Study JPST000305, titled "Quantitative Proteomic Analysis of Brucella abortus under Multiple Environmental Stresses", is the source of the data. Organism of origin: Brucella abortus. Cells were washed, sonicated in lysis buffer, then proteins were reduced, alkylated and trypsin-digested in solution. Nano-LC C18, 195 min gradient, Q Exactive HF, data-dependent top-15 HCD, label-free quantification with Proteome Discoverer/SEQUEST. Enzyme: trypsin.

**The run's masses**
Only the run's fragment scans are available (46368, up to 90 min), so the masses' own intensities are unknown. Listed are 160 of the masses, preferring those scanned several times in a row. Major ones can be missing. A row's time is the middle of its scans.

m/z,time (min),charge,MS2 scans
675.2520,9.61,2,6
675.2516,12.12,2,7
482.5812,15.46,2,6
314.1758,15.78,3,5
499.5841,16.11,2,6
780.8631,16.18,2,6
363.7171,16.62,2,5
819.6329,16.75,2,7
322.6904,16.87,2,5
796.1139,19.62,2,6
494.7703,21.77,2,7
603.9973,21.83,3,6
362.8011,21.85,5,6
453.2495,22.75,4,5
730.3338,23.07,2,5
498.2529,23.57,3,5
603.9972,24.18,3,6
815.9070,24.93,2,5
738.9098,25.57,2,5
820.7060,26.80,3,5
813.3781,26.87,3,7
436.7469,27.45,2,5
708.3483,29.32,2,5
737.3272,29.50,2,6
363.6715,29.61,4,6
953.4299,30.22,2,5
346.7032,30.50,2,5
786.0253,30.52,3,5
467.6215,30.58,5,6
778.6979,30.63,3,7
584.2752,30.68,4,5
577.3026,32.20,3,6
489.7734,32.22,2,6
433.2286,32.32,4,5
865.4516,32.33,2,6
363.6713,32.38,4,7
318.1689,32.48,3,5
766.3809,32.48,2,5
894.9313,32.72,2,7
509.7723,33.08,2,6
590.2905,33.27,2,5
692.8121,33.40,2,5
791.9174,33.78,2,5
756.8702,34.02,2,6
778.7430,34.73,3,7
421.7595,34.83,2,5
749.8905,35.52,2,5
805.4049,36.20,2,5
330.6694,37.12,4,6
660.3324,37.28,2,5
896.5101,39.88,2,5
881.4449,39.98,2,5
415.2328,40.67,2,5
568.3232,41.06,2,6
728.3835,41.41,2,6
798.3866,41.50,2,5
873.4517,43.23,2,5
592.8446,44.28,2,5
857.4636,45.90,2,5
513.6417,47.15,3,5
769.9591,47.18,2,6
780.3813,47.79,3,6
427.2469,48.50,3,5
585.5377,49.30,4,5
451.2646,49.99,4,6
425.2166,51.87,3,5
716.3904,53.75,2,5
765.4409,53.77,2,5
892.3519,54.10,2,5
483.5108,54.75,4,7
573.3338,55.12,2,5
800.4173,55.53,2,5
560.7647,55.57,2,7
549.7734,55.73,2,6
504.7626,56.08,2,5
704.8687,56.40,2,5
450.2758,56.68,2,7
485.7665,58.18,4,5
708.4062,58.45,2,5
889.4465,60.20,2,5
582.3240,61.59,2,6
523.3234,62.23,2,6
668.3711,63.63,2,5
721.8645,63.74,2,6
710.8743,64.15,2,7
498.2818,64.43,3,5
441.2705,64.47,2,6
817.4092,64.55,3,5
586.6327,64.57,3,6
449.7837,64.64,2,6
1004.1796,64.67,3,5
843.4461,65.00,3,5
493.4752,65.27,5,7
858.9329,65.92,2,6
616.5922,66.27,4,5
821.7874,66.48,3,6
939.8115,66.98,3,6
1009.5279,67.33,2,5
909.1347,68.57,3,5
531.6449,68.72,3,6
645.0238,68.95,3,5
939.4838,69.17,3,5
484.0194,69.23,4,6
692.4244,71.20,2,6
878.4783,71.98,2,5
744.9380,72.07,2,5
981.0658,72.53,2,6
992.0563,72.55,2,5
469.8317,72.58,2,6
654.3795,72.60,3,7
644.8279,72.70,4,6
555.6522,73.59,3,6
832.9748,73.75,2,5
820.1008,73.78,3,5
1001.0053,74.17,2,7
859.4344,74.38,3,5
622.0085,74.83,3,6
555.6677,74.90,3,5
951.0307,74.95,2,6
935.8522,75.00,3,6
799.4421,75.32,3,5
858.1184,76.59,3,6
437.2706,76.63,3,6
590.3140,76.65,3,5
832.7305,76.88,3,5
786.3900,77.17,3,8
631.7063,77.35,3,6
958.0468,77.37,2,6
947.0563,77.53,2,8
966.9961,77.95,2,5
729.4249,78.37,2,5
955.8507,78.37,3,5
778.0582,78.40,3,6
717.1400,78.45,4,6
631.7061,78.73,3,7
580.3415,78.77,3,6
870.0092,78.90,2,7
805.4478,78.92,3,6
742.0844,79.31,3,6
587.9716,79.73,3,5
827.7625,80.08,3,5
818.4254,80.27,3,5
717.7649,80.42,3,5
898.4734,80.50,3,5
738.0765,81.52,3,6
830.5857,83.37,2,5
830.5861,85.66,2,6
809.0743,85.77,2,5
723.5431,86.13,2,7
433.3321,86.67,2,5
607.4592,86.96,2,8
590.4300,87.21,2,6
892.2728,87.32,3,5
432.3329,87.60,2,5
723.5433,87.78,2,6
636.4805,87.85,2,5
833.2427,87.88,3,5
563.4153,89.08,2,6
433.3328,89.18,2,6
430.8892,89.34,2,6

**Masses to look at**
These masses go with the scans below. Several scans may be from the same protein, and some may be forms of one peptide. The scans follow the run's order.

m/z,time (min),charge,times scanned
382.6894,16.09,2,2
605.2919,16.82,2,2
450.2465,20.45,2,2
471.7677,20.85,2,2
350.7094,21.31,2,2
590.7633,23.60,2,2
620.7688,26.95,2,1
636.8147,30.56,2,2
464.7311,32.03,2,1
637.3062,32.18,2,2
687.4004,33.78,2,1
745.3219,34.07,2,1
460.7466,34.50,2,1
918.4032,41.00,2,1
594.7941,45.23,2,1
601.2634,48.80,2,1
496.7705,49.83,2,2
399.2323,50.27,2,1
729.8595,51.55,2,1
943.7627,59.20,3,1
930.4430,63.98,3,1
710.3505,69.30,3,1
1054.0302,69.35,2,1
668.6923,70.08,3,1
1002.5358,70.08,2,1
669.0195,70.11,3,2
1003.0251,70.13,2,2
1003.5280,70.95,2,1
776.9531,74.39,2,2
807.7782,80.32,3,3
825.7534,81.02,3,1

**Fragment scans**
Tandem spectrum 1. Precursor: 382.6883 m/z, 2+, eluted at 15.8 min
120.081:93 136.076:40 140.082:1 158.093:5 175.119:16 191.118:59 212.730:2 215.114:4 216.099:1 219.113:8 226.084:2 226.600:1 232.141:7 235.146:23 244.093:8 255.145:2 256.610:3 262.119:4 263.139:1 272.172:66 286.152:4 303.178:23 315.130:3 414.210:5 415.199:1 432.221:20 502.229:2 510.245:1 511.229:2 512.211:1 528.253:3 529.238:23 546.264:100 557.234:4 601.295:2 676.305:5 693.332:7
Ion assignments:
| m/z | ion |
|---|---|
| 175.12 | y1 +R |
| 232.14 | y2 +G |
| 303.18 | y3 +A |
| 432.22 | y4 +E |
| 546.26 | y5 +N |
| 693.33 | y6 +F |
| 219.11 | b2 +AF |
| 158.09 | y1-NH3 |
| 215.11 | y2-NH3 |
| 286.15 | y3-NH3 |
| 414.21 | y4-H2O |
| 415.20 | y4-NH3 |
| 528.25 | y5-H2O |
| 529.24 | y5-NH3 |
| 676.31 | y6-NH3 |
| 191.12 | a2 |
| 216.10 | int(NE-CO) |
| 226.08 | int(NE-H2O) |
| 244.09 | int(NE) |
| 262.12 | int(FN) |
| 315.13 | int(NEA) |
| 120.08 | imm(F) |
Proposed sequence: AFNEAGR [confident, 99%]
Source protein: 3-methylmercaptopropionyl-CoA dehydrogenase (BruAb2_0437, Q578S3)

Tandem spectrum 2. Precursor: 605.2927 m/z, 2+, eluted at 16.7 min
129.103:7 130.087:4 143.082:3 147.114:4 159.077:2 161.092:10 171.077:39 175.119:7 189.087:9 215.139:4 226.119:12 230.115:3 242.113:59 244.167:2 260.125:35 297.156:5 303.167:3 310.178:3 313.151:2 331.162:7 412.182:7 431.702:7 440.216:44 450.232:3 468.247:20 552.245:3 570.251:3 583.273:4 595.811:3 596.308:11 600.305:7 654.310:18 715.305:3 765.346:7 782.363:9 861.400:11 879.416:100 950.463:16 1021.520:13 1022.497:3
Ion assignments:
| m/z | ion |
|---|---|
| 147.11 | y1 +K |
| 310.18 | y2 +Y |
| 468.25 | y4 +GT |
| 583.27 | y5 +D |
| 654.31 | y6 +A |
| 782.36 | y7 +Q |
| 879.42 | y8 +P |
| 440.22 | y8++ |
| 950.46 | y9 +A |
| 189.09 | b2 +TS |
| 260.13 | b3 +A |
| 331.16 | b4 +A |
| 129.10 | y1-H2O |
| 130.09 | y1-NH3 |
| 450.23 | y4-H2O |
| 765.35 | y7-NH3 |
| 431.70 | y8-NH3++ |
| 171.08 | b2-H2O |
| 242.11 | b3-H2O |
| 313.15 | b4-H2O |
| 161.09 | a2 |
| 303.17 | a4 |
| 143.08 | int(AA) |
| 159.08 | int(SA) |
| 226.12 | int(PQ) |
| 230.12 | int(SAA) |
| 297.16 | int(APQ) |
| 412.18 | int(PQAD) |
| 570.25 | int(PQADGT) |
Proposed sequence: TSAAPQADGTYK [confident, 99%]
Source protein: 3-methylmercaptopropionyl-CoA dehydrogenase (BruAb2_0437, Q578S3)

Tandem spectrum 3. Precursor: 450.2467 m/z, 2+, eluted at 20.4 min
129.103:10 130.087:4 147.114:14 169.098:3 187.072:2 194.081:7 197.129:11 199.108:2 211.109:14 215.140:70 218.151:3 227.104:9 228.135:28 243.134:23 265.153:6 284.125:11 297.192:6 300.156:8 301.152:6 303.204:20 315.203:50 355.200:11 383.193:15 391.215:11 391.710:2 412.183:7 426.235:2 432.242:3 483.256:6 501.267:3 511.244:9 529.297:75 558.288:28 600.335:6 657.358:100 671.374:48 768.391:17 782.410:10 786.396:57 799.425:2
Ion assignments:
| m/z | ion |
|---|---|
| 147.11 | y1 +K |
| 303.20 | y3 +GV |
| 432.24 | y4 +E |
| 529.30 | y5 +P |
| 265.15 | y5++ |
| 600.34 | y6 +A |
| 657.36 | y7 +G |
| 786.40 | y8 +E |
| 243.13 | b2 +IE |
| 300.16 | b3 +G |
| 129.10 | y1-H2O |
| 130.09 | y1-NH3 |
| 768.39 | y8-H2O |
| 215.14 | a2 |
| 169.10 | int(AP) |
| 187.07 | int(EG) |
| 199.11 | int(PE-CO) |
| 227.10 | int(PE) |
| 284.13 | int(PEG) |
| 383.19 | int(PEGV) |
Proposed sequence: IEGAPEGVK [confident, 99%]
Source protein: 3-methylmercaptopropionyl-CoA dehydrogenase (BruAb2_0437, Q578S3)
Probable second peptide in the scan: VQLGGEPAK/2 at m/z 449.75, with y2 218.15, b2 228.14, y3 315.20, y5 501.27, y6 558.29, y7 671.37

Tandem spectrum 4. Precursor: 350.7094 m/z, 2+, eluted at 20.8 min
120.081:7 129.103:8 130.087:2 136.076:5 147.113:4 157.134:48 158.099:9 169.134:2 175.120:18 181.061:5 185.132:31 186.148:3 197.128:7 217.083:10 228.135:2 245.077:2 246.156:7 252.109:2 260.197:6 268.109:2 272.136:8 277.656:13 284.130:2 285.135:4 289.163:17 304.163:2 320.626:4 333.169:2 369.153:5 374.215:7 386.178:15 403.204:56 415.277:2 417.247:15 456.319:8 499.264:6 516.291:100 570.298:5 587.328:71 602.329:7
Ion assignments:
| m/z | ion |
|---|---|
| 175.12 | y1 +R |
| 289.16 | y3 +GG |
| 403.20 | y4 +N |
| 516.29 | y5 +L |
| 587.33 | y6 +A |
| 185.13 | b2 +LA |
| 272.14 | y3-NH3 |
| 386.18 | y4-NH3 |
| 499.26 | y5-NH3 |
| 570.30 | y6-NH3 |
| 157.13 | a2 |
| 228.14 | int(LN) |
Proposed sequence: LALNGGR [confident, 99%]
Source protein: 3-methylmercaptopropionyl-CoA dehydrogenase (BruAb2_0437, Q578S3)

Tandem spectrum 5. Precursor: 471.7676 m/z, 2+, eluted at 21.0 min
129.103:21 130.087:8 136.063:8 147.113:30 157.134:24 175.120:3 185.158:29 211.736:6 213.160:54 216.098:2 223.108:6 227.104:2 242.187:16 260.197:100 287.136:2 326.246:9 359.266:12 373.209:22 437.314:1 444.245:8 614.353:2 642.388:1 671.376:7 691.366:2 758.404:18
Ion assignments:
| m/z | ion |
|---|---|
| 147.11 | y1 +K |
| 373.21 | y3 +PE |
| 444.25 | y4 +A |
| 614.35 | y6 +AV |
| 671.38 | y7 +G |
| 758.40 | y8 +S |
| 129.10 | y1-H2O |
| 130.09 | y1-NH3 |
| 157.13 | a2 |
| 216.10 | int(SGA) |
Proposed sequence: ALSGAVAPEK [confident, 99%]
Source protein: 3-methylmercaptopropionyl-CoA dehydrogenase (BruAb2_0437, Q578S3)

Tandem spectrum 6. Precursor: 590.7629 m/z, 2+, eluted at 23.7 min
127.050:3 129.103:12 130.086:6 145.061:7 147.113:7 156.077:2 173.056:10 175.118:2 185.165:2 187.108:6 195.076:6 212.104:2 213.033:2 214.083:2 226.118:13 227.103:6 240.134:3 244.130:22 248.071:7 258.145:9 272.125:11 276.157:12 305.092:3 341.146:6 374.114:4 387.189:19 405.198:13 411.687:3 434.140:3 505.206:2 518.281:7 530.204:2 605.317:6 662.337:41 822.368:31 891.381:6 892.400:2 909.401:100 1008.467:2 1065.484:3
Ion assignments:
| m/z | ion |
|---|---|
| 147.11 | y1 +K |
| 276.16 | y2 +E |
| 405.20 | y3 +E |
| 518.28 | y4 +I |
| 605.32 | y5 +S |
| 662.34 | y6 +G |
| 822.37 | y7 +C[Carbamidomethyl] |
| 411.69 | y7++ |
| 909.40 | y8 +S |
| 1008.47 | y9 +V |
| 1065.48 | y10 +G |
| 173.06 | b2 +N[Deamidated]G |
| 272.13 | b3 +V |
| 129.10 | y1-H2O |
| 130.09 | y1-NH3 |
| 258.15 | y2-H2O |
| 387.19 | y3-H2O |
| 891.38 | y8-H2O |
| 341.15 | b4-H2O |
| 145.06 | a2 |
| 244.13 | a3 |
| 187.11 | int(VS) |
| 248.07 | int(SC[Carbamidomethyl]) |
| 305.09 | int(SC[Carbamidomethyl]G) |
Proposed sequence: N[Deamidated]GVSC[Carbamidomethyl]GSIEEK [confident, 99%]
Source protein: 3-methylmercaptopropionyl-CoA dehydrogenase (BruAb2_0437, Q578S3)

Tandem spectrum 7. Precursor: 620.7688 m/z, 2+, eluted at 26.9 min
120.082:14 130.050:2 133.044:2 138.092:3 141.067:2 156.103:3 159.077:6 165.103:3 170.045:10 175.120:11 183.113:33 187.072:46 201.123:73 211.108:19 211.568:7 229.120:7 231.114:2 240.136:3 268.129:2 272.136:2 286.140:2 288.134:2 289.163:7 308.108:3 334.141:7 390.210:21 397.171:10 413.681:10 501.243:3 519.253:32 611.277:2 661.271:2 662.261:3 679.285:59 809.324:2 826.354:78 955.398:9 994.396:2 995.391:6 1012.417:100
Ion assignments:
| m/z | ion |
|---|---|
| 175.12 | y1 +R |
| 289.16 | y2 +N |
| 390.21 | y3 +T |
| 519.25 | y4 +E |
| 679.29 | y5 +C[Carbamidomethyl] |
| 826.35 | y6 +F |
| 413.68 | y6++ |
| 955.40 | y7 +E |
| 1012.42 | y8 +G |
| 229.12 | b2 +EV |
| 286.14 | b3 +G |
| 272.14 | y2-NH3 |
| 501.24 | y4-H2O |
| 661.27 | y5-H2O |
| 662.26 | y5-NH3 |
| 809.32 | y6-NH3 |
| 995.39 | y8-NH3 |
| 211.11 | b2-H2O |
| 268.13 | b3-H2O |
| 397.17 | b4-H2O |
| 201.12 | a2 |
| 159.08 | int(GE-CO) |
| 187.07 | int(GE) |
| 308.11 | int(FC[Carbamidomethyl]) |
| 334.14 | int(GEF) |
| 120.08 | imm(F) |
| 133.04 | imm(C(cam)) |
Proposed sequence: EVGEFC[Carbamidomethyl]ETNR [confident, 99%]
Source protein: 3-methylmercaptopropionyl-CoA dehydrogenase (BruAb2_0437, Q578S3)

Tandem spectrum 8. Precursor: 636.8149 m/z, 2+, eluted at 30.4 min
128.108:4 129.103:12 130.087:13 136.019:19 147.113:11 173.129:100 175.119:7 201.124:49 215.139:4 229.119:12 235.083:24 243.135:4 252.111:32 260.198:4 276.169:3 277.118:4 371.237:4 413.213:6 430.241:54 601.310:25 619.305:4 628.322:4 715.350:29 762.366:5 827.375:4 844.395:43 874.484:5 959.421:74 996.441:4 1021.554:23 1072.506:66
Ion assignments:
| m/z | ion |
|---|---|
| 175.12 | y1 +R |
| 276.17 | y2 +T |
| 430.24 | y4 +PG |
| 601.31 | y6 +GN |
| 715.35 | y7 +N |
| 844.40 | y8 +E |
| 959.42 | y9 +D |
| 1072.51 | y10 +L |
| 201.12 | b2 +SI |
| 413.21 | y4-NH3 |
| 827.38 | y8-NH3 |
| 173.13 | a2 |
| 229.12 | int(LD) |
Proposed sequence: SILDENGNPGTR [confident, 99%]
Source protein: 3-methylmercaptopropionyl-CoA dehydrogenase (BruAb2_0437, Q578S3)

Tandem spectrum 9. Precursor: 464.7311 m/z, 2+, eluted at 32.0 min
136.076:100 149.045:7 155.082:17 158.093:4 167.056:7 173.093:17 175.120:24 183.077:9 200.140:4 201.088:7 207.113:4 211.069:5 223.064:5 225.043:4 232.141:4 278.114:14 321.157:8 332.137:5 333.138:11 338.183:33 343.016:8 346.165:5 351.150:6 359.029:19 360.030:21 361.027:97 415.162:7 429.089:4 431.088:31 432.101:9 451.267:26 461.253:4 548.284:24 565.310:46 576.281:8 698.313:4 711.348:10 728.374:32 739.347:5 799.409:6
Ion assignments:
| m/z | ion |
|---|---|
| 175.12 | y1 +R |
| 338.18 | y2 +Y |
| 451.27 | y3 +L |
| 565.31 | y4 +N |
| 728.37 | y5 +Y |
| 799.41 | y6 +A |
| 201.09 | b2 +EA |
| 158.09 | y1-NH3 |
| 321.16 | y2-NH3 |
| 548.28 | y4-NH3 |
| 711.35 | y5-NH3 |
| 183.08 | b2-H2O |
| 173.09 | a2 |
| 278.11 | int(YN) |
| 136.08 | imm(Y) |
Proposed sequence: EAYNLYR [confident, 99%]
Source protein: 3-methylmercaptopropionyl-CoA dehydrogenase (BruAb2_0437, Q578S3)

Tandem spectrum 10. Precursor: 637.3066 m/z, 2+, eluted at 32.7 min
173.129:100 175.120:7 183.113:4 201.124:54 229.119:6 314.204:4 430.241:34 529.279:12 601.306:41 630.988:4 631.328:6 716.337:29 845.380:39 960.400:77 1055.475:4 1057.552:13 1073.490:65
Relative to scan 8, this peptide measures about 0.98 Da heavier. The peaks in common include that scan's b2, y1, y4 and y6. Moved by the same mass: scan 8's y7 to 716.34, y8 to 845.38, y9 to 960.40, y10 to 1073.49.
Ion assignments:
| m/z | ion |
|---|---|
| 175.12 | y1 +R |
| 430.24 | y4 +PGT |
| 601.31 | y6 +GN |
| 716.34 | y7 +N[Deamidated] |
| 845.38 | y8 +E |
| 960.40 | y9 +D |
| 1073.49 | y10 +L |
| 201.12 | b2 +SI |
| 314.20 | b3 +L |
| 1055.48 | y10-H2O |
| 183.11 | b2-H2O |
| 173.13 | a2 |
| 229.12 | int(LD) |
Proposed sequence: SILDEN[Deamidated]GNPGTR [confident, 99%]
Source protein: 3-methylmercaptopropionyl-CoA dehydrogenase (BruAb2_0437, Q578S3)

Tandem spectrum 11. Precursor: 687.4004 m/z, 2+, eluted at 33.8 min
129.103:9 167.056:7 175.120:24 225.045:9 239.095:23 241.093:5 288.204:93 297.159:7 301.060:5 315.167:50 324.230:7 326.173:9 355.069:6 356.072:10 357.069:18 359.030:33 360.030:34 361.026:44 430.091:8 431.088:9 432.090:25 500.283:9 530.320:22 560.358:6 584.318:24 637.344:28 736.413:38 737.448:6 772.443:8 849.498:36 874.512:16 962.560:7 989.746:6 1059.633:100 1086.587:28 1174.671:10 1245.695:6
Ion assignments:
| m/z | ion |
|---|---|
| 175.12 | y1 +R |
| 288.20 | y2 +I |
| 500.28 | y4 +PD |
| 637.34 | y5 +H |
| 736.41 | y6 +V |
| 849.50 | y7 +I |
| 1059.63 | y9 +PI |
| 530.32 | y9++ |
| 1174.67 | y10 +D |
| 1245.70 | y11 +A |
| 315.17 | b3 +KAD |
| 737.45 | b7 |
| 874.51 | b8 +H |
| 1086.59 | b10 +PD |
| 297.16 | b3-H2O |
| 324.23 | int(PII) |
| 326.17 | int(DPI) |
| 560.36 | int(PIIVH) |
Proposed sequence: KADPIIVHPDIR [confident, 99%]
Source protein: 3-methylmercaptopropionyl-CoA dehydrogenase (BruAb2_0437, Q578S3)

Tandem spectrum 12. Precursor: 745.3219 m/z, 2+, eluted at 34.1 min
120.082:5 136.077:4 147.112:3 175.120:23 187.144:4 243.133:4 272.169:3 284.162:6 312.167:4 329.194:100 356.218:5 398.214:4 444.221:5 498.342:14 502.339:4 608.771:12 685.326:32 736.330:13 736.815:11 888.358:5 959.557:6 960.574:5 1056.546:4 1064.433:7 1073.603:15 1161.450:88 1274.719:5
Ion assignments: no ion series assigned
Proposed sequence: none found

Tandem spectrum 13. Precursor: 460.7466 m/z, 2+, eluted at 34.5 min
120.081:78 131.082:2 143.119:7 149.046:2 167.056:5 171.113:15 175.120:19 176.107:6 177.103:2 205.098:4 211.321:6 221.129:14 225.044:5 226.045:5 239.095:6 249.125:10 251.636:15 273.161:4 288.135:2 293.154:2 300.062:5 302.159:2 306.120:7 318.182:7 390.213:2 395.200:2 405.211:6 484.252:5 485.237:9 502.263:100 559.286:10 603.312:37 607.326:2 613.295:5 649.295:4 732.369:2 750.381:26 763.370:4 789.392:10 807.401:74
Ion assignments:
| m/z | ion |
|---|---|
| 175.12 | y1 +R |
| 405.21 | y3 +TE |
| 502.26 | y4 +P |
| 251.64 | y4++ |
| 603.31 | y5 +T |
| 302.16 | y5++ |
| 750.38 | y6 +F |
| 807.40 | y7 +G |
| 171.11 | b2 +LG |
| 318.18 | b3 +F |
| 484.25 | y4-H2O |
| 485.24 | y4-NH3 |
| 293.15 | y5-H2O++ |
| 732.37 | y6-H2O |
| 789.39 | y7-H2O |
| 395.20 | y7-H2O++ |
| 143.12 | a2 |
| 177.10 | int(GF-CO) |
| 205.10 | int(GF) |
| 221.13 | int(FT-CO) |
| 249.13 | int(FT) |
| 120.08 | imm(F) |
Proposed sequence: LGFTPTER [confident, 99%]
Source protein: Omp31-1, outer membrane protein, 31 kDa (omp31-1, F8WJS1)

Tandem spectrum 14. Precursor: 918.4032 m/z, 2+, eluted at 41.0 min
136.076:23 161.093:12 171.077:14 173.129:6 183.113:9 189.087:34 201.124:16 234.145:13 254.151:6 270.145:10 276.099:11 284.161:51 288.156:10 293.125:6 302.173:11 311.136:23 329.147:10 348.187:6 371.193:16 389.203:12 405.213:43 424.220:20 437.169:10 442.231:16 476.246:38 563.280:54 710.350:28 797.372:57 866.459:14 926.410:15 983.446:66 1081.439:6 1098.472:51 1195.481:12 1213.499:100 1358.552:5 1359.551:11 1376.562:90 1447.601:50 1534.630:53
Ion assignments:
| m/z | ion |
|---|---|
| 234.15 | y2 +SK |
| 348.19 | y3 +N |
| 405.21 | y4 +G |
| 476.25 | y5 +A |
| 563.28 | y6 +S |
| 710.35 | y7 +F |
| 797.37 | y8 +S |
| 983.45 | y10 +GE |
| 1098.47 | y11 +D |
| 1213.50 | y12 +D |
| 1376.56 | y13 +Y |
| 1447.60 | y14 +A |
| 1534.63 | y15 +S |
| 189.09 | b2 +TS |
| 302.17 | b3 +L |
| 389.20 | b4 +S |
| 1081.44 | y11-NH3 |
| 1195.48 | y12-H2O |
| 1358.55 | y13-H2O |
| 171.08 | b2-H2O |
| 284.16 | b3-H2O |
| 371.19 | b4-H2O |
| 442.23 | b5-H2O |
| 161.09 | a2 |
| 173.13 | int(SL-CO) |
| 183.11 | int(SL-H2O) |
| 201.12 | int(SL) |
| 270.15 | int(SLS-H2O) |
| 288.16 | int(SLS) |
| 437.17 | int(SAYD) |
| 136.08 | imm(Y) |
Proposed sequence: TSLSAYDDGESFSAGNSK [confident, 99%]
Source protein: Omp31-1, outer membrane protein, 31 kDa (omp31-1, F8WJS1)

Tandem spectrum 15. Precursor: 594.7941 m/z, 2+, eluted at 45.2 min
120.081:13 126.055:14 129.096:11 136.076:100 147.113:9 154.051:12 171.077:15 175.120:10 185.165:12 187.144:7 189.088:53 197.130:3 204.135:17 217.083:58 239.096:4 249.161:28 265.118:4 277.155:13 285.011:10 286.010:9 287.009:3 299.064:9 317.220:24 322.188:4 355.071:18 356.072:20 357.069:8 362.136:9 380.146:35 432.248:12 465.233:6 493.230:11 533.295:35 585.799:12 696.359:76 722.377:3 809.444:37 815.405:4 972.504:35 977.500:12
Ion assignments:
| m/z | ion |
|---|---|
| 147.11 | y1 +K |
| 204.14 | y2 +G |
| 317.22 | y3 +L |
| 432.25 | y4 +D |
| 533.30 | y5 +T |
| 696.36 | y6 +Y |
| 809.44 | y7 +L |
| 972.50 | y8 +Y |
| 217.08 | b2 +SE |
| 380.15 | b3 +Y |
| 493.23 | b4 +L |
| 362.14 | b3-H2O |
| 189.09 | a2 |
| 465.23 | a4 |
| 249.16 | int(YL-CO) |
| 265.12 | int(YT) |
| 277.16 | int(YL) |
| 136.08 | imm(Y) |
Proposed sequence: SEYLYTDLGK [confident, 99%]
Source protein: Omp31-1, outer membrane protein, 31 kDa (omp31-1, F8WJS1)

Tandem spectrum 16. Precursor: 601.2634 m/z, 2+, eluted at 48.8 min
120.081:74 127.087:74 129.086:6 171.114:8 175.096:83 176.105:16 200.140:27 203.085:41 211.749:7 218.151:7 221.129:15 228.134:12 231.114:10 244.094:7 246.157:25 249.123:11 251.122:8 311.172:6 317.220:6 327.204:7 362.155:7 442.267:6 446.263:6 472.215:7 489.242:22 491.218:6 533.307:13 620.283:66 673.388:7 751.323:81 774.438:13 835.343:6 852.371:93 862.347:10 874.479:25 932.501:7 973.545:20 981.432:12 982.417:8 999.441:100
Ion assignments:
| m/z | ion |
|---|---|
| 246.16 | y2 +AR |
| 489.24 | y4 +NE |
| 620.28 | y5 +M |
| 751.32 | y6 +M |
| 852.37 | y7 +T |
| 999.44 | y8 +F |
| 203.09 | b2 +AM |
| 472.22 | y4-NH3 |
| 835.34 | y7-NH3 |
| 981.43 | y8-H2O |
| 982.42 | y8-NH3 |
| 491.22 | y8-H2O++ |
| 221.13 | int(FT-CO) |
| 231.11 | int(FT-H2O) |
| 244.09 | int(NE) |
| 249.12 | int(FT) |
| 120.08 | imm(F) |
Proposed sequence: AMFTMMNEAR [confident, 99%]
Source protein: 3-methylmercaptopropionyl-CoA dehydrogenase (BruAb2_0437, Q578S3)
Probable second peptide in the scan: NLVNNITGISR/2 at m/z 600.84, with b2 228.13, b3 327.20, y5 533.31, y8 874.48, y9 973.55

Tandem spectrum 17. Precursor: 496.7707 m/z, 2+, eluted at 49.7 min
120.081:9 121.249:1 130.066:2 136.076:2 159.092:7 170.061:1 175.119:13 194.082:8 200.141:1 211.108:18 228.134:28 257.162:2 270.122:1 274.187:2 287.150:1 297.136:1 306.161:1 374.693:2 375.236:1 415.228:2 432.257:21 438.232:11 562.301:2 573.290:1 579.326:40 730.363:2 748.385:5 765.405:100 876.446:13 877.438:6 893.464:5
Ion assignments:
| m/z | ion |
|---|---|
| 175.12 | y1 +R |
| 274.19 | y2 +V |
| 375.24 | y3 +T |
| 432.26 | y4 +G |
| 579.33 | y5 +F |
| 765.41 | y6 +W |
| 893.46 | y7 +Q |
| 228.13 | b2 +VQ |
| 257.16 | y2-NH3 |
| 415.23 | y4-NH3 |
| 562.30 | y5-NH3 |
| 748.39 | y6-NH3 |
| 374.69 | y6-NH3++ |
| 438.23 | y7-H2O++ |
| 211.11 | b2-NH3 |
| 200.14 | a2 |
| 120.08 | imm(F) |
| 159.09 | imm(W) |
Proposed sequence: VQWFGTVR [confident, 99%]
Source protein: Omp31-1, outer membrane protein, 31 kDa (omp31-1, F8WJS1)

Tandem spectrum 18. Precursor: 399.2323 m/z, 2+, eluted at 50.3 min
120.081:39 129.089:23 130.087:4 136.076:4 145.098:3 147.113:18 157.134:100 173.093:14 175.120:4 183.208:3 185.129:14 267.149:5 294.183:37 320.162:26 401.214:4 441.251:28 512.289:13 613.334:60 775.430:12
Ion assignments:
| m/z | ion |
|---|---|
| 147.11 | y1 +K |
| 294.18 | y2 +F |
| 441.25 | y3 +F |
| 512.29 | y4 +A |
| 613.33 | y5 +T |
| 185.13 | b2 +AI |
| 130.09 | y1-NH3 |
| 157.13 | a2 |
| 145.10 | int(TA-CO) |
| 173.09 | int(TA) |
| 320.16 | int(TAF) |
| 120.08 | imm(F) |
Proposed sequence: AITAFFK [confident, 99%]
Source protein: 3-methylmercaptopropionyl-CoA dehydrogenase (BruAb2_0437, Q578S3)

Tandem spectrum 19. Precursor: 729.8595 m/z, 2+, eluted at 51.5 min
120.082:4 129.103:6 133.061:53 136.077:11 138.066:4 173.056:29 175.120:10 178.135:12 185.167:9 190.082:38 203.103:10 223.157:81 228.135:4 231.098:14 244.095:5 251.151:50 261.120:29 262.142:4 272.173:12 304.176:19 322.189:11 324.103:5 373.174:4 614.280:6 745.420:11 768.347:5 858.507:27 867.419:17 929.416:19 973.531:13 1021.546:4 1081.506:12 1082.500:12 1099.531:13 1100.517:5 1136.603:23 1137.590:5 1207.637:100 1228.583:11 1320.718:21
Ion assignments:
| m/z | ion |
|---|---|
| 133.06 | y1 +N |
| 190.08 | y2 +G |
| 261.12 | y3 +A |
| 614.28 | b6 |
| 929.42 | b9 +LSD |
| 1099.53 | b11 +IG |
| 173.06 | y2-NH3 |
| 244.10 | y3-NH3 |
| 1082.50 | b11-NH3 |
| 185.17 | a2 |
| 228.14 | int(GVA) |
| 373.17 | int(GDLS) |
Proposed sequence: LVDNGDLSDIGVAGN [probable, 90%]
Source protein: Omp31-1, outer membrane protein, 31 kDa (omp31-1, F8WJS1)

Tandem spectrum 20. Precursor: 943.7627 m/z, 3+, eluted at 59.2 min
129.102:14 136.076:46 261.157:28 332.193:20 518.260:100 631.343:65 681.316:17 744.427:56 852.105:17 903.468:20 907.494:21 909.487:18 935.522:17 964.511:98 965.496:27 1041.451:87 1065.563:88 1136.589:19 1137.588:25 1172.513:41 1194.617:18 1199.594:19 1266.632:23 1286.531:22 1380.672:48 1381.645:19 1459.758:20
Ion assignments:
| m/z | ion |
|---|---|
| 261.16 | y2 +NK |
| 332.19 | y3 +A |
| 518.26 | y5 +GE |
| 631.34 | y6 +I |
| 744.43 | y7 +L |
| 907.49 | y8 +Y |
| 964.51 | y9 +G |
| 1065.56 | y10 +T |
| 1136.59 | y11 +A |
| 1380.67 | y13 +DE |
| 681.32 | b7 |
| 1041.45 | b10 +TC[Carbamidomethyl]V |
| 1172.51 | b11 +M |
| 129.10 | y1-H2O |
| 136.08 | imm(Y) |
| 1137.59 | y11 13C |
Proposed sequence: MGIHGNATC[Carbamidomethyl]VMNYDEATGYLIGEANK [confident, 99%]
Source protein: 3-methylmercaptopropionyl-CoA dehydrogenase (BruAb2_0437, Q578S3)

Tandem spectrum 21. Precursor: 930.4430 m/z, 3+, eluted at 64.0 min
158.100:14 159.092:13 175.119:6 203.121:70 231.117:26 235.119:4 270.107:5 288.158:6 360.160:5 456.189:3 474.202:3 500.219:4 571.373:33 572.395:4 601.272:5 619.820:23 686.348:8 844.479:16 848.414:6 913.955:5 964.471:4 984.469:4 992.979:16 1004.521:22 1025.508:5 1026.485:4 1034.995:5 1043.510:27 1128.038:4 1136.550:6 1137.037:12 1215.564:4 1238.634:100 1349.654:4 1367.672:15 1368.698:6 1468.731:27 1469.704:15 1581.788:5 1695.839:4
Ion assignments:
| m/z | ion |
|---|---|
| 175.12 | y1 +R |
| 844.48 | y8 |
| 1004.52 | y9 +C[Carbamidomethyl] |
| 1238.63 | y11 +PH |
| 619.82 | y11++ |
| 1367.67 | y12 +E |
| 1468.73 | y13 +T |
| 1581.79 | y14 +L |
| 1695.84 | y15 +N |
| 848.41 | y15++ |
| 913.96 | y16++ +M |
| 964.47 | y17++ +T |
| 992.98 | y18++ +G |
| 1043.51 | y19++ +T |
| 1136.55 | y20++ +W |
| 1215.56 | y22++ +GT |
| 231.12 | b2 +MV |
| 360.16 | b3 +E |
| 1349.65 | y12-H2O |
| 984.47 | y18-NH3++ |
| 1035.00 | y19-NH3++ |
| 1128.04 | y20-NH3++ |
| 500.22 | b5-H2O |
| 203.12 | a2 |
| 235.12 | int(PH) |
| 474.20 | int(EGTW) |
| 159.09 | imm(W) |
Proposed sequence: MVEGTWTGTMNLTEPHC[Carbamidomethyl]GTDLGLLR [confident, 99%]
Source protein: 3-methylmercaptopropionyl-CoA dehydrogenase (BruAb2_0437, Q578S3)

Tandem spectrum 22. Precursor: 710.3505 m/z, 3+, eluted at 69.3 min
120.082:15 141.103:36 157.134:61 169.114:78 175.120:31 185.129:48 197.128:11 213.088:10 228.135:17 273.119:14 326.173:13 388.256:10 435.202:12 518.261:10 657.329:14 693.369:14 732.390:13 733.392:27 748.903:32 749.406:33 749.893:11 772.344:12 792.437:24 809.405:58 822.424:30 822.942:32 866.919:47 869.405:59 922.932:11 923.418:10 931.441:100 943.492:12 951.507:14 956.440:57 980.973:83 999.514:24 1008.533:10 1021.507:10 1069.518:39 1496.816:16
Ion assignments:
| m/z | ion |
|---|---|
| 175.12 | y1 +R |
| 693.37 | y5 |
| 792.44 | y6 +V |
| 809.41 | y13++ |
| 866.92 | y14++ +D |
| 931.44 | y15++ +E |
| 980.97 | y16++ +V |
| 922.93 | y15-NH3++ |
| 956.44 | b9-NH3 |
| 1069.52 | b10-NH3 |
| 141.10 | a2 |
| 197.13 | int(PV) |
| 228.14 | int(LN) |
| 326.17 | int(PVE) |
| 120.08 | imm(F) |
Proposed sequence: APVEDTNFVLNDVLNYQR plus a sodium ion in place of a proton (+21.982 Da), site not determined [possible, 40%]
Source protein: 3-methylmercaptopropionyl-CoA dehydrogenase (BruAb2_0437, Q578S3), if the peptide is right

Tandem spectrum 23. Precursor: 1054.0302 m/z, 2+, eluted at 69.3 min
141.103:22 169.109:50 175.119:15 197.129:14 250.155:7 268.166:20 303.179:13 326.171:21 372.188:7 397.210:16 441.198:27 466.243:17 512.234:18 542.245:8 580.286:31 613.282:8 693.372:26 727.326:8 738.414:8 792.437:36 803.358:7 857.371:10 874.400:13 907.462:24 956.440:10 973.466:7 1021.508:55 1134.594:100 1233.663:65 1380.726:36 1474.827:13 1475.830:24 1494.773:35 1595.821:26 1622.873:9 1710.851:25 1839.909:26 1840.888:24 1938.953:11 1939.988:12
Ion assignments:
| m/z | ion |
|---|---|
| 175.12 | y1 +R |
| 303.18 | y2 +Q |
| 466.24 | y3 +Y |
| 580.29 | y4 +N |
| 693.37 | y5 +L |
| 792.44 | y6 +V |
| 907.46 | y7 +D |
| 1021.51 | y8 +N |
| 1134.59 | y9 +L |
| 1233.66 | y10 +V |
| 1380.73 | y11 +F |
| 1494.77 | y12 +N |
| 1595.82 | y13 +T |
| 1710.85 | y14 +D |
| 1839.91 | y15 +E |
| 1938.95 | y16 +V |
| 268.17 | b3 +APV |
| 397.21 | b4 +E |
| 512.23 | b5 +D |
| 613.28 | b6 +T |
| 727.33 | b7 +N |
| 874.40 | b8 +F |
| 973.47 | b9 +V |
| 250.16 | b3-H2O |
| 857.37 | b8-NH3 |
| 956.44 | b9-NH3 |
| 141.10 | a2 |
| 197.13 | int(PV) |
| 326.17 | int(PVE) |
| 441.20 | int(PVED) |
| 542.25 | int(PVEDT) |
Proposed sequence: APVEDTNFVLNDVLNYQR [confident, 99%]
Source protein: 3-methylmercaptopropionyl-CoA dehydrogenase (BruAb2_0437, Q578S3)

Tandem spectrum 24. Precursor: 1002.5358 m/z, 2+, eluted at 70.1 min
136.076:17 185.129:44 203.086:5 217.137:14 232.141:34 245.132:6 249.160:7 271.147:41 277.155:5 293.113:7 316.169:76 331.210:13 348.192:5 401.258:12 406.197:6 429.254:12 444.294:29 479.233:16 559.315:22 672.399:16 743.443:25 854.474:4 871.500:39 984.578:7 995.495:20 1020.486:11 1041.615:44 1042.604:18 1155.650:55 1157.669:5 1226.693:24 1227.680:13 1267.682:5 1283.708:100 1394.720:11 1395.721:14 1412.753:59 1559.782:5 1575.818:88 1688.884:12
Ion assignments:
| m/z | ion |
|---|---|
| 232.14 | y2 +GR |
| 331.21 | y3 +V |
| 444.29 | y4 +L |
| 559.32 | y5 +D |
| 672.40 | y6 +L |
| 743.44 | y7 +A |
| 871.50 | y8 +Q |
| 984.58 | y9 +I |
| 1041.62 | y10 +G |
| 1155.65 | y11 +N |
| 1226.69 | y12 +A |
| 1283.71 | y13 +G |
| 1412.75 | y14 +E |
| 1575.82 | y15 +Y |
| 185.13 | b2 +IA |
| 316.17 | b3 +M |
| 429.25 | b4 +I |
| 1020.49 | b10 |
| 854.47 | y8-NH3 |
| 1395.72 | y14-NH3 |
| 401.26 | a4 |
| 203.09 | int(AM) |
| 217.14 | int(MI-CO) |
| 245.13 | int(MI) |
| 249.16 | int(IY-CO) |
| 277.16 | int(IY) |
| 293.11 | int(YE) |
| 406.20 | int(IYE) |
| 479.23 | int(AMIY) |
| 136.08 | imm(Y) |
Proposed sequence: IAMIYEGANGIQALDLVGR [confident, 99%]
Source protein: 3-methylmercaptopropionyl-CoA dehydrogenase (BruAb2_0437, Q578S3)

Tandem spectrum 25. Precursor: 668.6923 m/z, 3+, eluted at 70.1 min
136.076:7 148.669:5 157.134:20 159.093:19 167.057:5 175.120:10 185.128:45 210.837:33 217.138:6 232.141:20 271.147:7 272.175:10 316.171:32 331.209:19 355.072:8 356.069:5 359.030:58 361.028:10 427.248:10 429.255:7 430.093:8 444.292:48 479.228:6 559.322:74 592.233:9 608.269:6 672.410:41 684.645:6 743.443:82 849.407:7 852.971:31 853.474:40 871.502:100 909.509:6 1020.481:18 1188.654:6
The same neutral mass as scan 24, at another charge and at about the same time. Recurring here: scan 24's b10, y2, y3, y4, y5, y6, y7 and y8.
Ion assignments:
| m/z | ion |
|---|---|
| 175.12 | y1 +R |
| 232.14 | y2 +G |
| 331.21 | y3 +V |
| 444.29 | y4 +L |
| 559.32 | y5 +D |
| 672.41 | y6 +L |
| 743.44 | y7 +A |
| 871.50 | y8 +Q |
| 185.13 | b2 +IA |
| 316.17 | b3 +M |
| 429.26 | b4 +I |
| 849.41 | b8 |
| 1020.48 | b10 +NG |
| 427.25 | y8-H2O++ |
| 157.13 | a2 |
| 136.08 | imm(Y) |
Proposed sequence: IAMIYEGANGIQALDLVGR [confident, 99%]
Source protein: 3-methylmercaptopropionyl-CoA dehydrogenase (BruAb2_0437, Q578S3)

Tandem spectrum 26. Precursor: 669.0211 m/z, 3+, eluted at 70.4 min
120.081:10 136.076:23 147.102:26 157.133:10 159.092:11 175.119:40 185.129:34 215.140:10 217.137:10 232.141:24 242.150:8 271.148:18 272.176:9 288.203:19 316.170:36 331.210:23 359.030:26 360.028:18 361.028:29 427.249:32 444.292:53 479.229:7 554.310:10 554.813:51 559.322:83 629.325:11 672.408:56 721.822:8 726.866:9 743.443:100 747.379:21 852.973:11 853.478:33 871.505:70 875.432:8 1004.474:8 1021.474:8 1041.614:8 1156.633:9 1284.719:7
Relative to scan 24, the neutral mass is about 0.98 Da heavier. Recurring here: that scan's y2, y3, y4, y5, y6, y7, y8 and y10. Moved by the same mass: that scan's b10 to 1021.47, y11 to 1156.63.
Ion assignments:
| m/z | ion |
|---|---|
| 175.12 | y1 +R |
| 232.14 | y2 +G |
| 331.21 | y3 +V |
| 444.29 | y4 +L |
| 559.32 | y5 +D |
| 672.41 | y6 +L |
| 743.44 | y7 +A |
| 871.51 | y8 +Q |
| 1041.61 | y10 +GI |
| 1156.63 | y11 +N[Deamidated] |
| 185.13 | b2 +IA |
| 316.17 | b3 +M |
| 1021.47 | b10 |
| 427.25 | y8-H2O++ |
| 157.13 | a2 |
| 242.15 | int(IQ) |
| 136.08 | imm(Y) |
Proposed sequence: IAMIYEGAN[Deamidated]GIQALDLVGR [probable, 90%]
Source protein: 3-methylmercaptopropionyl-CoA dehydrogenase (BruAb2_0437, Q578S3)

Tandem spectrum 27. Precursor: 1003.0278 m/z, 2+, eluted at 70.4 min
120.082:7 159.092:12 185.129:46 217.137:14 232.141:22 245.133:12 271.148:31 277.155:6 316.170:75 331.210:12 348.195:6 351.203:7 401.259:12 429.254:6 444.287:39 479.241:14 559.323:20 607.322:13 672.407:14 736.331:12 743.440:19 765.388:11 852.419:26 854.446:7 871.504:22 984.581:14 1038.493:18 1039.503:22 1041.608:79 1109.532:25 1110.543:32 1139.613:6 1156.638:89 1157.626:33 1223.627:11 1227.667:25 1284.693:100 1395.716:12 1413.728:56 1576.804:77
The same neutral mass as scan 26, at another charge and at about the same time. The peaks in common include that scan's y3, y4, y5, y6, y7, y8, y10 and y11.
Ion assignments:
| m/z | ion |
|---|---|
| 232.14 | y2 +GR |
| 331.21 | y3 +V |
| 444.29 | y4 +L |
| 559.32 | y5 +D |
| 672.41 | y6 +L |
| 743.44 | y7 +A |
| 871.50 | y8 +Q |
| 984.58 | y9 +I |
| 1041.61 | y10 +G |
| 1156.64 | y11 +N[Deamidated] |
| 1227.67 | y12 +A |
| 1284.69 | y13 +G |
| 1413.73 | y14 +E |
| 1576.80 | y15 +Y |
| 185.13 | b2 +IA |
| 316.17 | b3 +M |
| 429.25 | b4 +I |
| 1139.61 | y11-NH3 |
| 1395.72 | y14-H2O |
| 401.26 | a4 |
| 217.14 | int(MI-CO) |
| 245.13 | int(MI) |
| 277.16 | int(IY) |
Proposed sequence: IAMIYEGAN[Deamidated]GIQALDLVGR [confident, 99%]
Source protein: 3-methylmercaptopropionyl-CoA dehydrogenase (BruAb2_0437, Q578S3)

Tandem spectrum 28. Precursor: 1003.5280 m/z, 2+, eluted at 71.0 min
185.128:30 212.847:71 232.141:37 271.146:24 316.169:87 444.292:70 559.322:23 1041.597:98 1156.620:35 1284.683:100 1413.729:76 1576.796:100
Ion assignments:
| m/z | ion |
|---|---|
| 232.14 | y2 +GR |
| 444.29 | y4 +LV |
| 559.32 | y5 +D |
| 1041.60 | y10 |
| 1156.62 | y11 +N[Deamidated] |
| 1284.68 | y13 +GA |
| 1413.73 | y14 +E |
| 1576.80 | y15 +Y |
| 185.13 | b2 +IA |
| 316.17 | b3 +M |
Proposed sequence: IAMIYEGAN[Deamidated]GIQALDLVGR with an M+1 precursor [probable, 90%]
Source protein: 3-methylmercaptopropionyl-CoA dehydrogenase (BruAb2_0437, Q578S3)

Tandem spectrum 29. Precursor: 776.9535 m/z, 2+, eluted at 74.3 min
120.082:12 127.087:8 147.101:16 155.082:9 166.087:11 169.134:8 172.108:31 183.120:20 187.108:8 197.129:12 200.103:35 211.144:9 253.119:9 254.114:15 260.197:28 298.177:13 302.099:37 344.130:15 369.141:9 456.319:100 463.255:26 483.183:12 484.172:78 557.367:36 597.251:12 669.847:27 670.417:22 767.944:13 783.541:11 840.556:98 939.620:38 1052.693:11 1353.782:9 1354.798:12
Ion assignments:
| m/z | ion |
|---|---|
| 260.20 | y2 +LK |
| 456.32 | y4 +PV |
| 557.37 | y5 +T |
| 783.54 | y7 +LL |
| 840.56 | y8 +G |
| 939.62 | y9 +V |
| 200.10 | b2 +QA |
| 254.11 | b3-NH3 |
| 369.14 | b4-NH3 |
| 483.18 | b5-H2O |
| 484.17 | b5-NH3 |
| 597.25 | b6-NH3 |
| 172.11 | a2 |
| 767.94 | parent-H2O++ |
| 169.13 | int(PV-CO) |
| 197.13 | int(PV) |
| 298.18 | int(TPV) |
| 302.10 | int(ADD) |
Proposed sequence: QAADDLVGLLTPVLK [confident, 99%]
Source protein: 3-methylmercaptopropionyl-CoA dehydrogenase (BruAb2_0437, Q578S3)

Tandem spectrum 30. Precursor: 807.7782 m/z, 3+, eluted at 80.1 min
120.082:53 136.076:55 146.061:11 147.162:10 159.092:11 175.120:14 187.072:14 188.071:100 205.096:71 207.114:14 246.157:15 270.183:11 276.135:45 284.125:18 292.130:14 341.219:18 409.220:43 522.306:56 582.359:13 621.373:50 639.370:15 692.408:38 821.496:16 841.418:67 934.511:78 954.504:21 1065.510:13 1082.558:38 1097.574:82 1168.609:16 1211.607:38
Ion assignments:
| m/z | ion |
|---|---|
| 175.12 | y1 +R |
| 246.16 | y2 +A |
| 409.22 | y3 +Y |
| 522.31 | y4 +I |
| 621.37 | y5 +V |
| 692.41 | y6 +A |
| 934.51 | y8 +QN |
| 1097.57 | y9 +Y |
| 1168.61 | y10 +A |
| 270.18 | b3 +LGV |
| 341.22 | b4 +A |
| 582.36 | b6 +LQ |
| 821.50 | b9-H2O |
| 292.13 | int(YQ) |
| 136.08 | imm(Y) |
Proposed sequence: LGVALQGLSIAETAYQNAVIYAR [confident, 99%]
Source protein: 3-methylmercaptopropionyl-CoA dehydrogenase (BruAb2_0437, Q578S3)
Probable second peptide in the scan: GLSFEQLSDIFGFR/2 at m/z 808.41, with y7 841.42, y8 954.50, y9 1082.56, y10 1211.61

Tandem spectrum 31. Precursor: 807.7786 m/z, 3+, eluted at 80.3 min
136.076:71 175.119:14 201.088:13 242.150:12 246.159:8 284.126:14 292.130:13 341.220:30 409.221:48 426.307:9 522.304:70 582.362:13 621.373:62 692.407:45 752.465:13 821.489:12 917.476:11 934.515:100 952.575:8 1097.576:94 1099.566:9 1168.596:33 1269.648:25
The same precursor as scan 30 and at about the same time. Recurring here: scan 30's y2, y3, y4, y5, y6, y8, y9 and y10.
Ion assignments:
| m/z | ion |
|---|---|
| 175.12 | y1 +R |
| 246.16 | y2 +A |
| 409.22 | y3 +Y |
| 522.30 | y4 +I |
| 621.37 | y5 +V |
| 692.41 | y6 +A |
| 934.52 | y8 +QN |
| 1097.58 | y9 +Y |
| 1168.60 | y10 +A |
| 1269.65 | y11 +T |
| 341.22 | b4 |
| 582.36 | b6 +LQ |
| 752.47 | b8 +GL |
| 952.58 | b10 +SI |
| 917.48 | y8-NH3 |
| 821.49 | b9-H2O |
| 201.09 | int(AE) |
| 242.15 | int(LQ) |
| 292.13 | int(YQ) |
| 136.08 | imm(Y) |
Proposed sequence: LGVALQGLSIAETAYQNAVIYAR [confident, 98%]
Source protein: 3-methylmercaptopropionyl-CoA dehydrogenase (BruAb2_0437, Q578S3)

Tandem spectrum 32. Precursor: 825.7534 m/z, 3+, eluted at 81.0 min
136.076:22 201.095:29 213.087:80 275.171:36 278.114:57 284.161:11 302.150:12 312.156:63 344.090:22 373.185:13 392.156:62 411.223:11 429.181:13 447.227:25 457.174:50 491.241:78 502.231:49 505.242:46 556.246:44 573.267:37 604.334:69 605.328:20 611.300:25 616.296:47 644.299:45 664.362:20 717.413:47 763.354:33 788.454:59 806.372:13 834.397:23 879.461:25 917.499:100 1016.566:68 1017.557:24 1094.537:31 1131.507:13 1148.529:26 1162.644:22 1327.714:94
Ion assignments:
| m/z | ion |
|---|---|
| 275.17 | y3 +GAK |
| 491.24 | y5 +SE |
| 604.33 | y6 +L |
| 717.41 | y7 +I |
| 788.45 | y8 +A |
| 917.50 | y9 +E |
| 1016.57 | y10 +V |
| 1327.71 | y13 +PDV |
| 664.36 | y13++ |
| 278.11 | b2 +YN |
| 392.16 | b3 +N |
| 505.24 | b4 +L |
| 806.37 | b7 +PGF |
| 1148.53 | b11 |
| 1131.51 | b11-NH3 |
| 213.09 | int(PD) |
| 302.15 | int(PGF) |
| 312.16 | int(PDV) |
| 373.19 | int(PGFA) |
| 411.22 | int(PDVV) |
| 502.23 | int(PGFAE) |
| 573.27 | int(PGFAEA) |
| 136.08 | imm(Y) |
Proposed sequence: YNNLPGFAEAAPDVVEAILSEGAK [confident, 99%]
Source protein: 3-methylmercaptopropionyl-CoA dehydrogenase (BruAb2_0437, Q578S3)

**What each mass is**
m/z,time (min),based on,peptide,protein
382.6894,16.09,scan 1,AFNEAGR,3-methylmercaptopropionyl-CoA dehydrogenase (Q578S3)
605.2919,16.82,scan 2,TSAAPQADGTYK,3-methylmercaptopropionyl-CoA dehydrogenase (Q578S3)
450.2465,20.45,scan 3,IEGAPEGVK,3-methylmercaptopropionyl-CoA dehydrogenase (Q578S3)
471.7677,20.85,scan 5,ALSGAVAPEK,3-methylmercaptopropionyl-CoA dehydrogenase (Q578S3)
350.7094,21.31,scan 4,LALNGGR,3-methylmercaptopropionyl-CoA dehydrogenase (Q578S3)
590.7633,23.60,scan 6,N[Deamidated]GVSC[Carbamidomethyl]GSIEEK,3-methylmercaptopropionyl-CoA dehydrogenase (Q578S3)
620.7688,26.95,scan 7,EVGEFC[Carbamidomethyl]ETNR,3-methylmercaptopropionyl-CoA dehydrogenase (Q578S3)
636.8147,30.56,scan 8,SILDENGNPGTR,3-methylmercaptopropionyl-CoA dehydrogenase (Q578S3)
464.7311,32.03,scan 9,EAYNLYR,3-methylmercaptopropionyl-CoA dehydrogenase (Q578S3)
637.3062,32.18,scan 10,SILDEN[Deamidated]GNPGTR,3-methylmercaptopropionyl-CoA dehydrogenase (Q578S3)
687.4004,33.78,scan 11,KADPIIVHPDIR,3-methylmercaptopropionyl-CoA dehydrogenase (Q578S3)
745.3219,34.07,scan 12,unlabelled,-
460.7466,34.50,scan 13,LGFTPTER,omp31-1
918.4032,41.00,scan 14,TSLSAYDDGESFSAGNSK,omp31-1
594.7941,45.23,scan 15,SEYLYTDLGK,omp31-1
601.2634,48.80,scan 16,AMFTMMNEAR,3-methylmercaptopropionyl-CoA dehydrogenase (Q578S3)
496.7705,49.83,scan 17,VQWFGTVR,omp31-1
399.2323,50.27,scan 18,AITAFFK,3-methylmercaptopropionyl-CoA dehydrogenase (Q578S3)
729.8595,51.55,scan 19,LVDNGDLSDIGVAGN,omp31-1
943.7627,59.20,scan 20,MGIHGNATC[Carbamidomethyl]VMNYDEATGYLIGEANK,3-methylmercaptopropionyl-CoA dehydrogenase (Q578S3)
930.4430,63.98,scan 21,MVEGTWTGTMNLTEPHC[Carbamidomethyl]GTDLGLLR,3-methylmercaptopropionyl-CoA dehydrogenase (Q578S3)
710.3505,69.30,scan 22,APVEDTNFVLNDVLNYQR + a sodium ion in place of a proton (+21.982 Da) (site open) (only a guess),"3-methylmercaptopropionyl-CoA dehydrogenase (Q578S3), if the peptide is right"
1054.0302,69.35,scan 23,APVEDTNFVLNDVLNYQR,3-methylmercaptopropionyl-CoA dehydrogenase (Q578S3)
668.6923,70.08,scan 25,IAMIYEGANGIQALDLVGR,3-methylmercaptopropionyl-CoA dehydrogenase (Q578S3)
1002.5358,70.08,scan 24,IAMIYEGANGIQALDLVGR,3-methylmercaptopropionyl-CoA dehydrogenase (Q578S3)
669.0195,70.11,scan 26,IAMIYEGAN[Deamidated]GIQALDLVGR,3-methylmercaptopropionyl-CoA dehydrogenase (Q578S3)
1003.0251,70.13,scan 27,IAMIYEGAN[Deamidated]GIQALDLVGR,3-methylmercaptopropionyl-CoA dehydrogenase (Q578S3)
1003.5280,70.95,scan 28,IAMIYEGAN[Deamidated]GIQALDLVGR with an M+1 precursor,3-methylmercaptopropionyl-CoA dehydrogenase (Q578S3)
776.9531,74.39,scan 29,QAADDLVGLLTPVLK,3-methylmercaptopropionyl-CoA dehydrogenase (Q578S3)
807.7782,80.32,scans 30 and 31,LGVALQGLSIAETAYQNAVIYAR,3-methylmercaptopropionyl-CoA dehydrogenase (Q578S3)
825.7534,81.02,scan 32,YNNLPGFAEAAPDVVEAILSEGAK,3-methylmercaptopropionyl-CoA dehydrogenase (Q578S3)

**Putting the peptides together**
- Scans 1, 2, 3, 4, 5, 6, 7, 8, 9, 10, 11, 16, 18, 20, 21, 23, 24, 25, 26, 27, 28, 29, 30, 31 and 32: 19 peptides of 3-methylmercaptopropionyl-CoA dehydrogenase (BruAb2_0437, Q578S3). These scans cover residues 6-47, 81-87, 154-190, 217-225, 235-283, 287-319, 326-347, 355-361, 384-398, 436-454 and 456-479 of its 597 residues. Scan 22 may belong here too.
- Scans 13, 14, 15, 17 and 19: 5 peptides of Omp31-1, outer membrane protein, 31 kDa (omp31-1, F8WJS1). These scans cover residues 120-134, 147-154, 157-164, 180-197 and 220-229 of its 261 residues.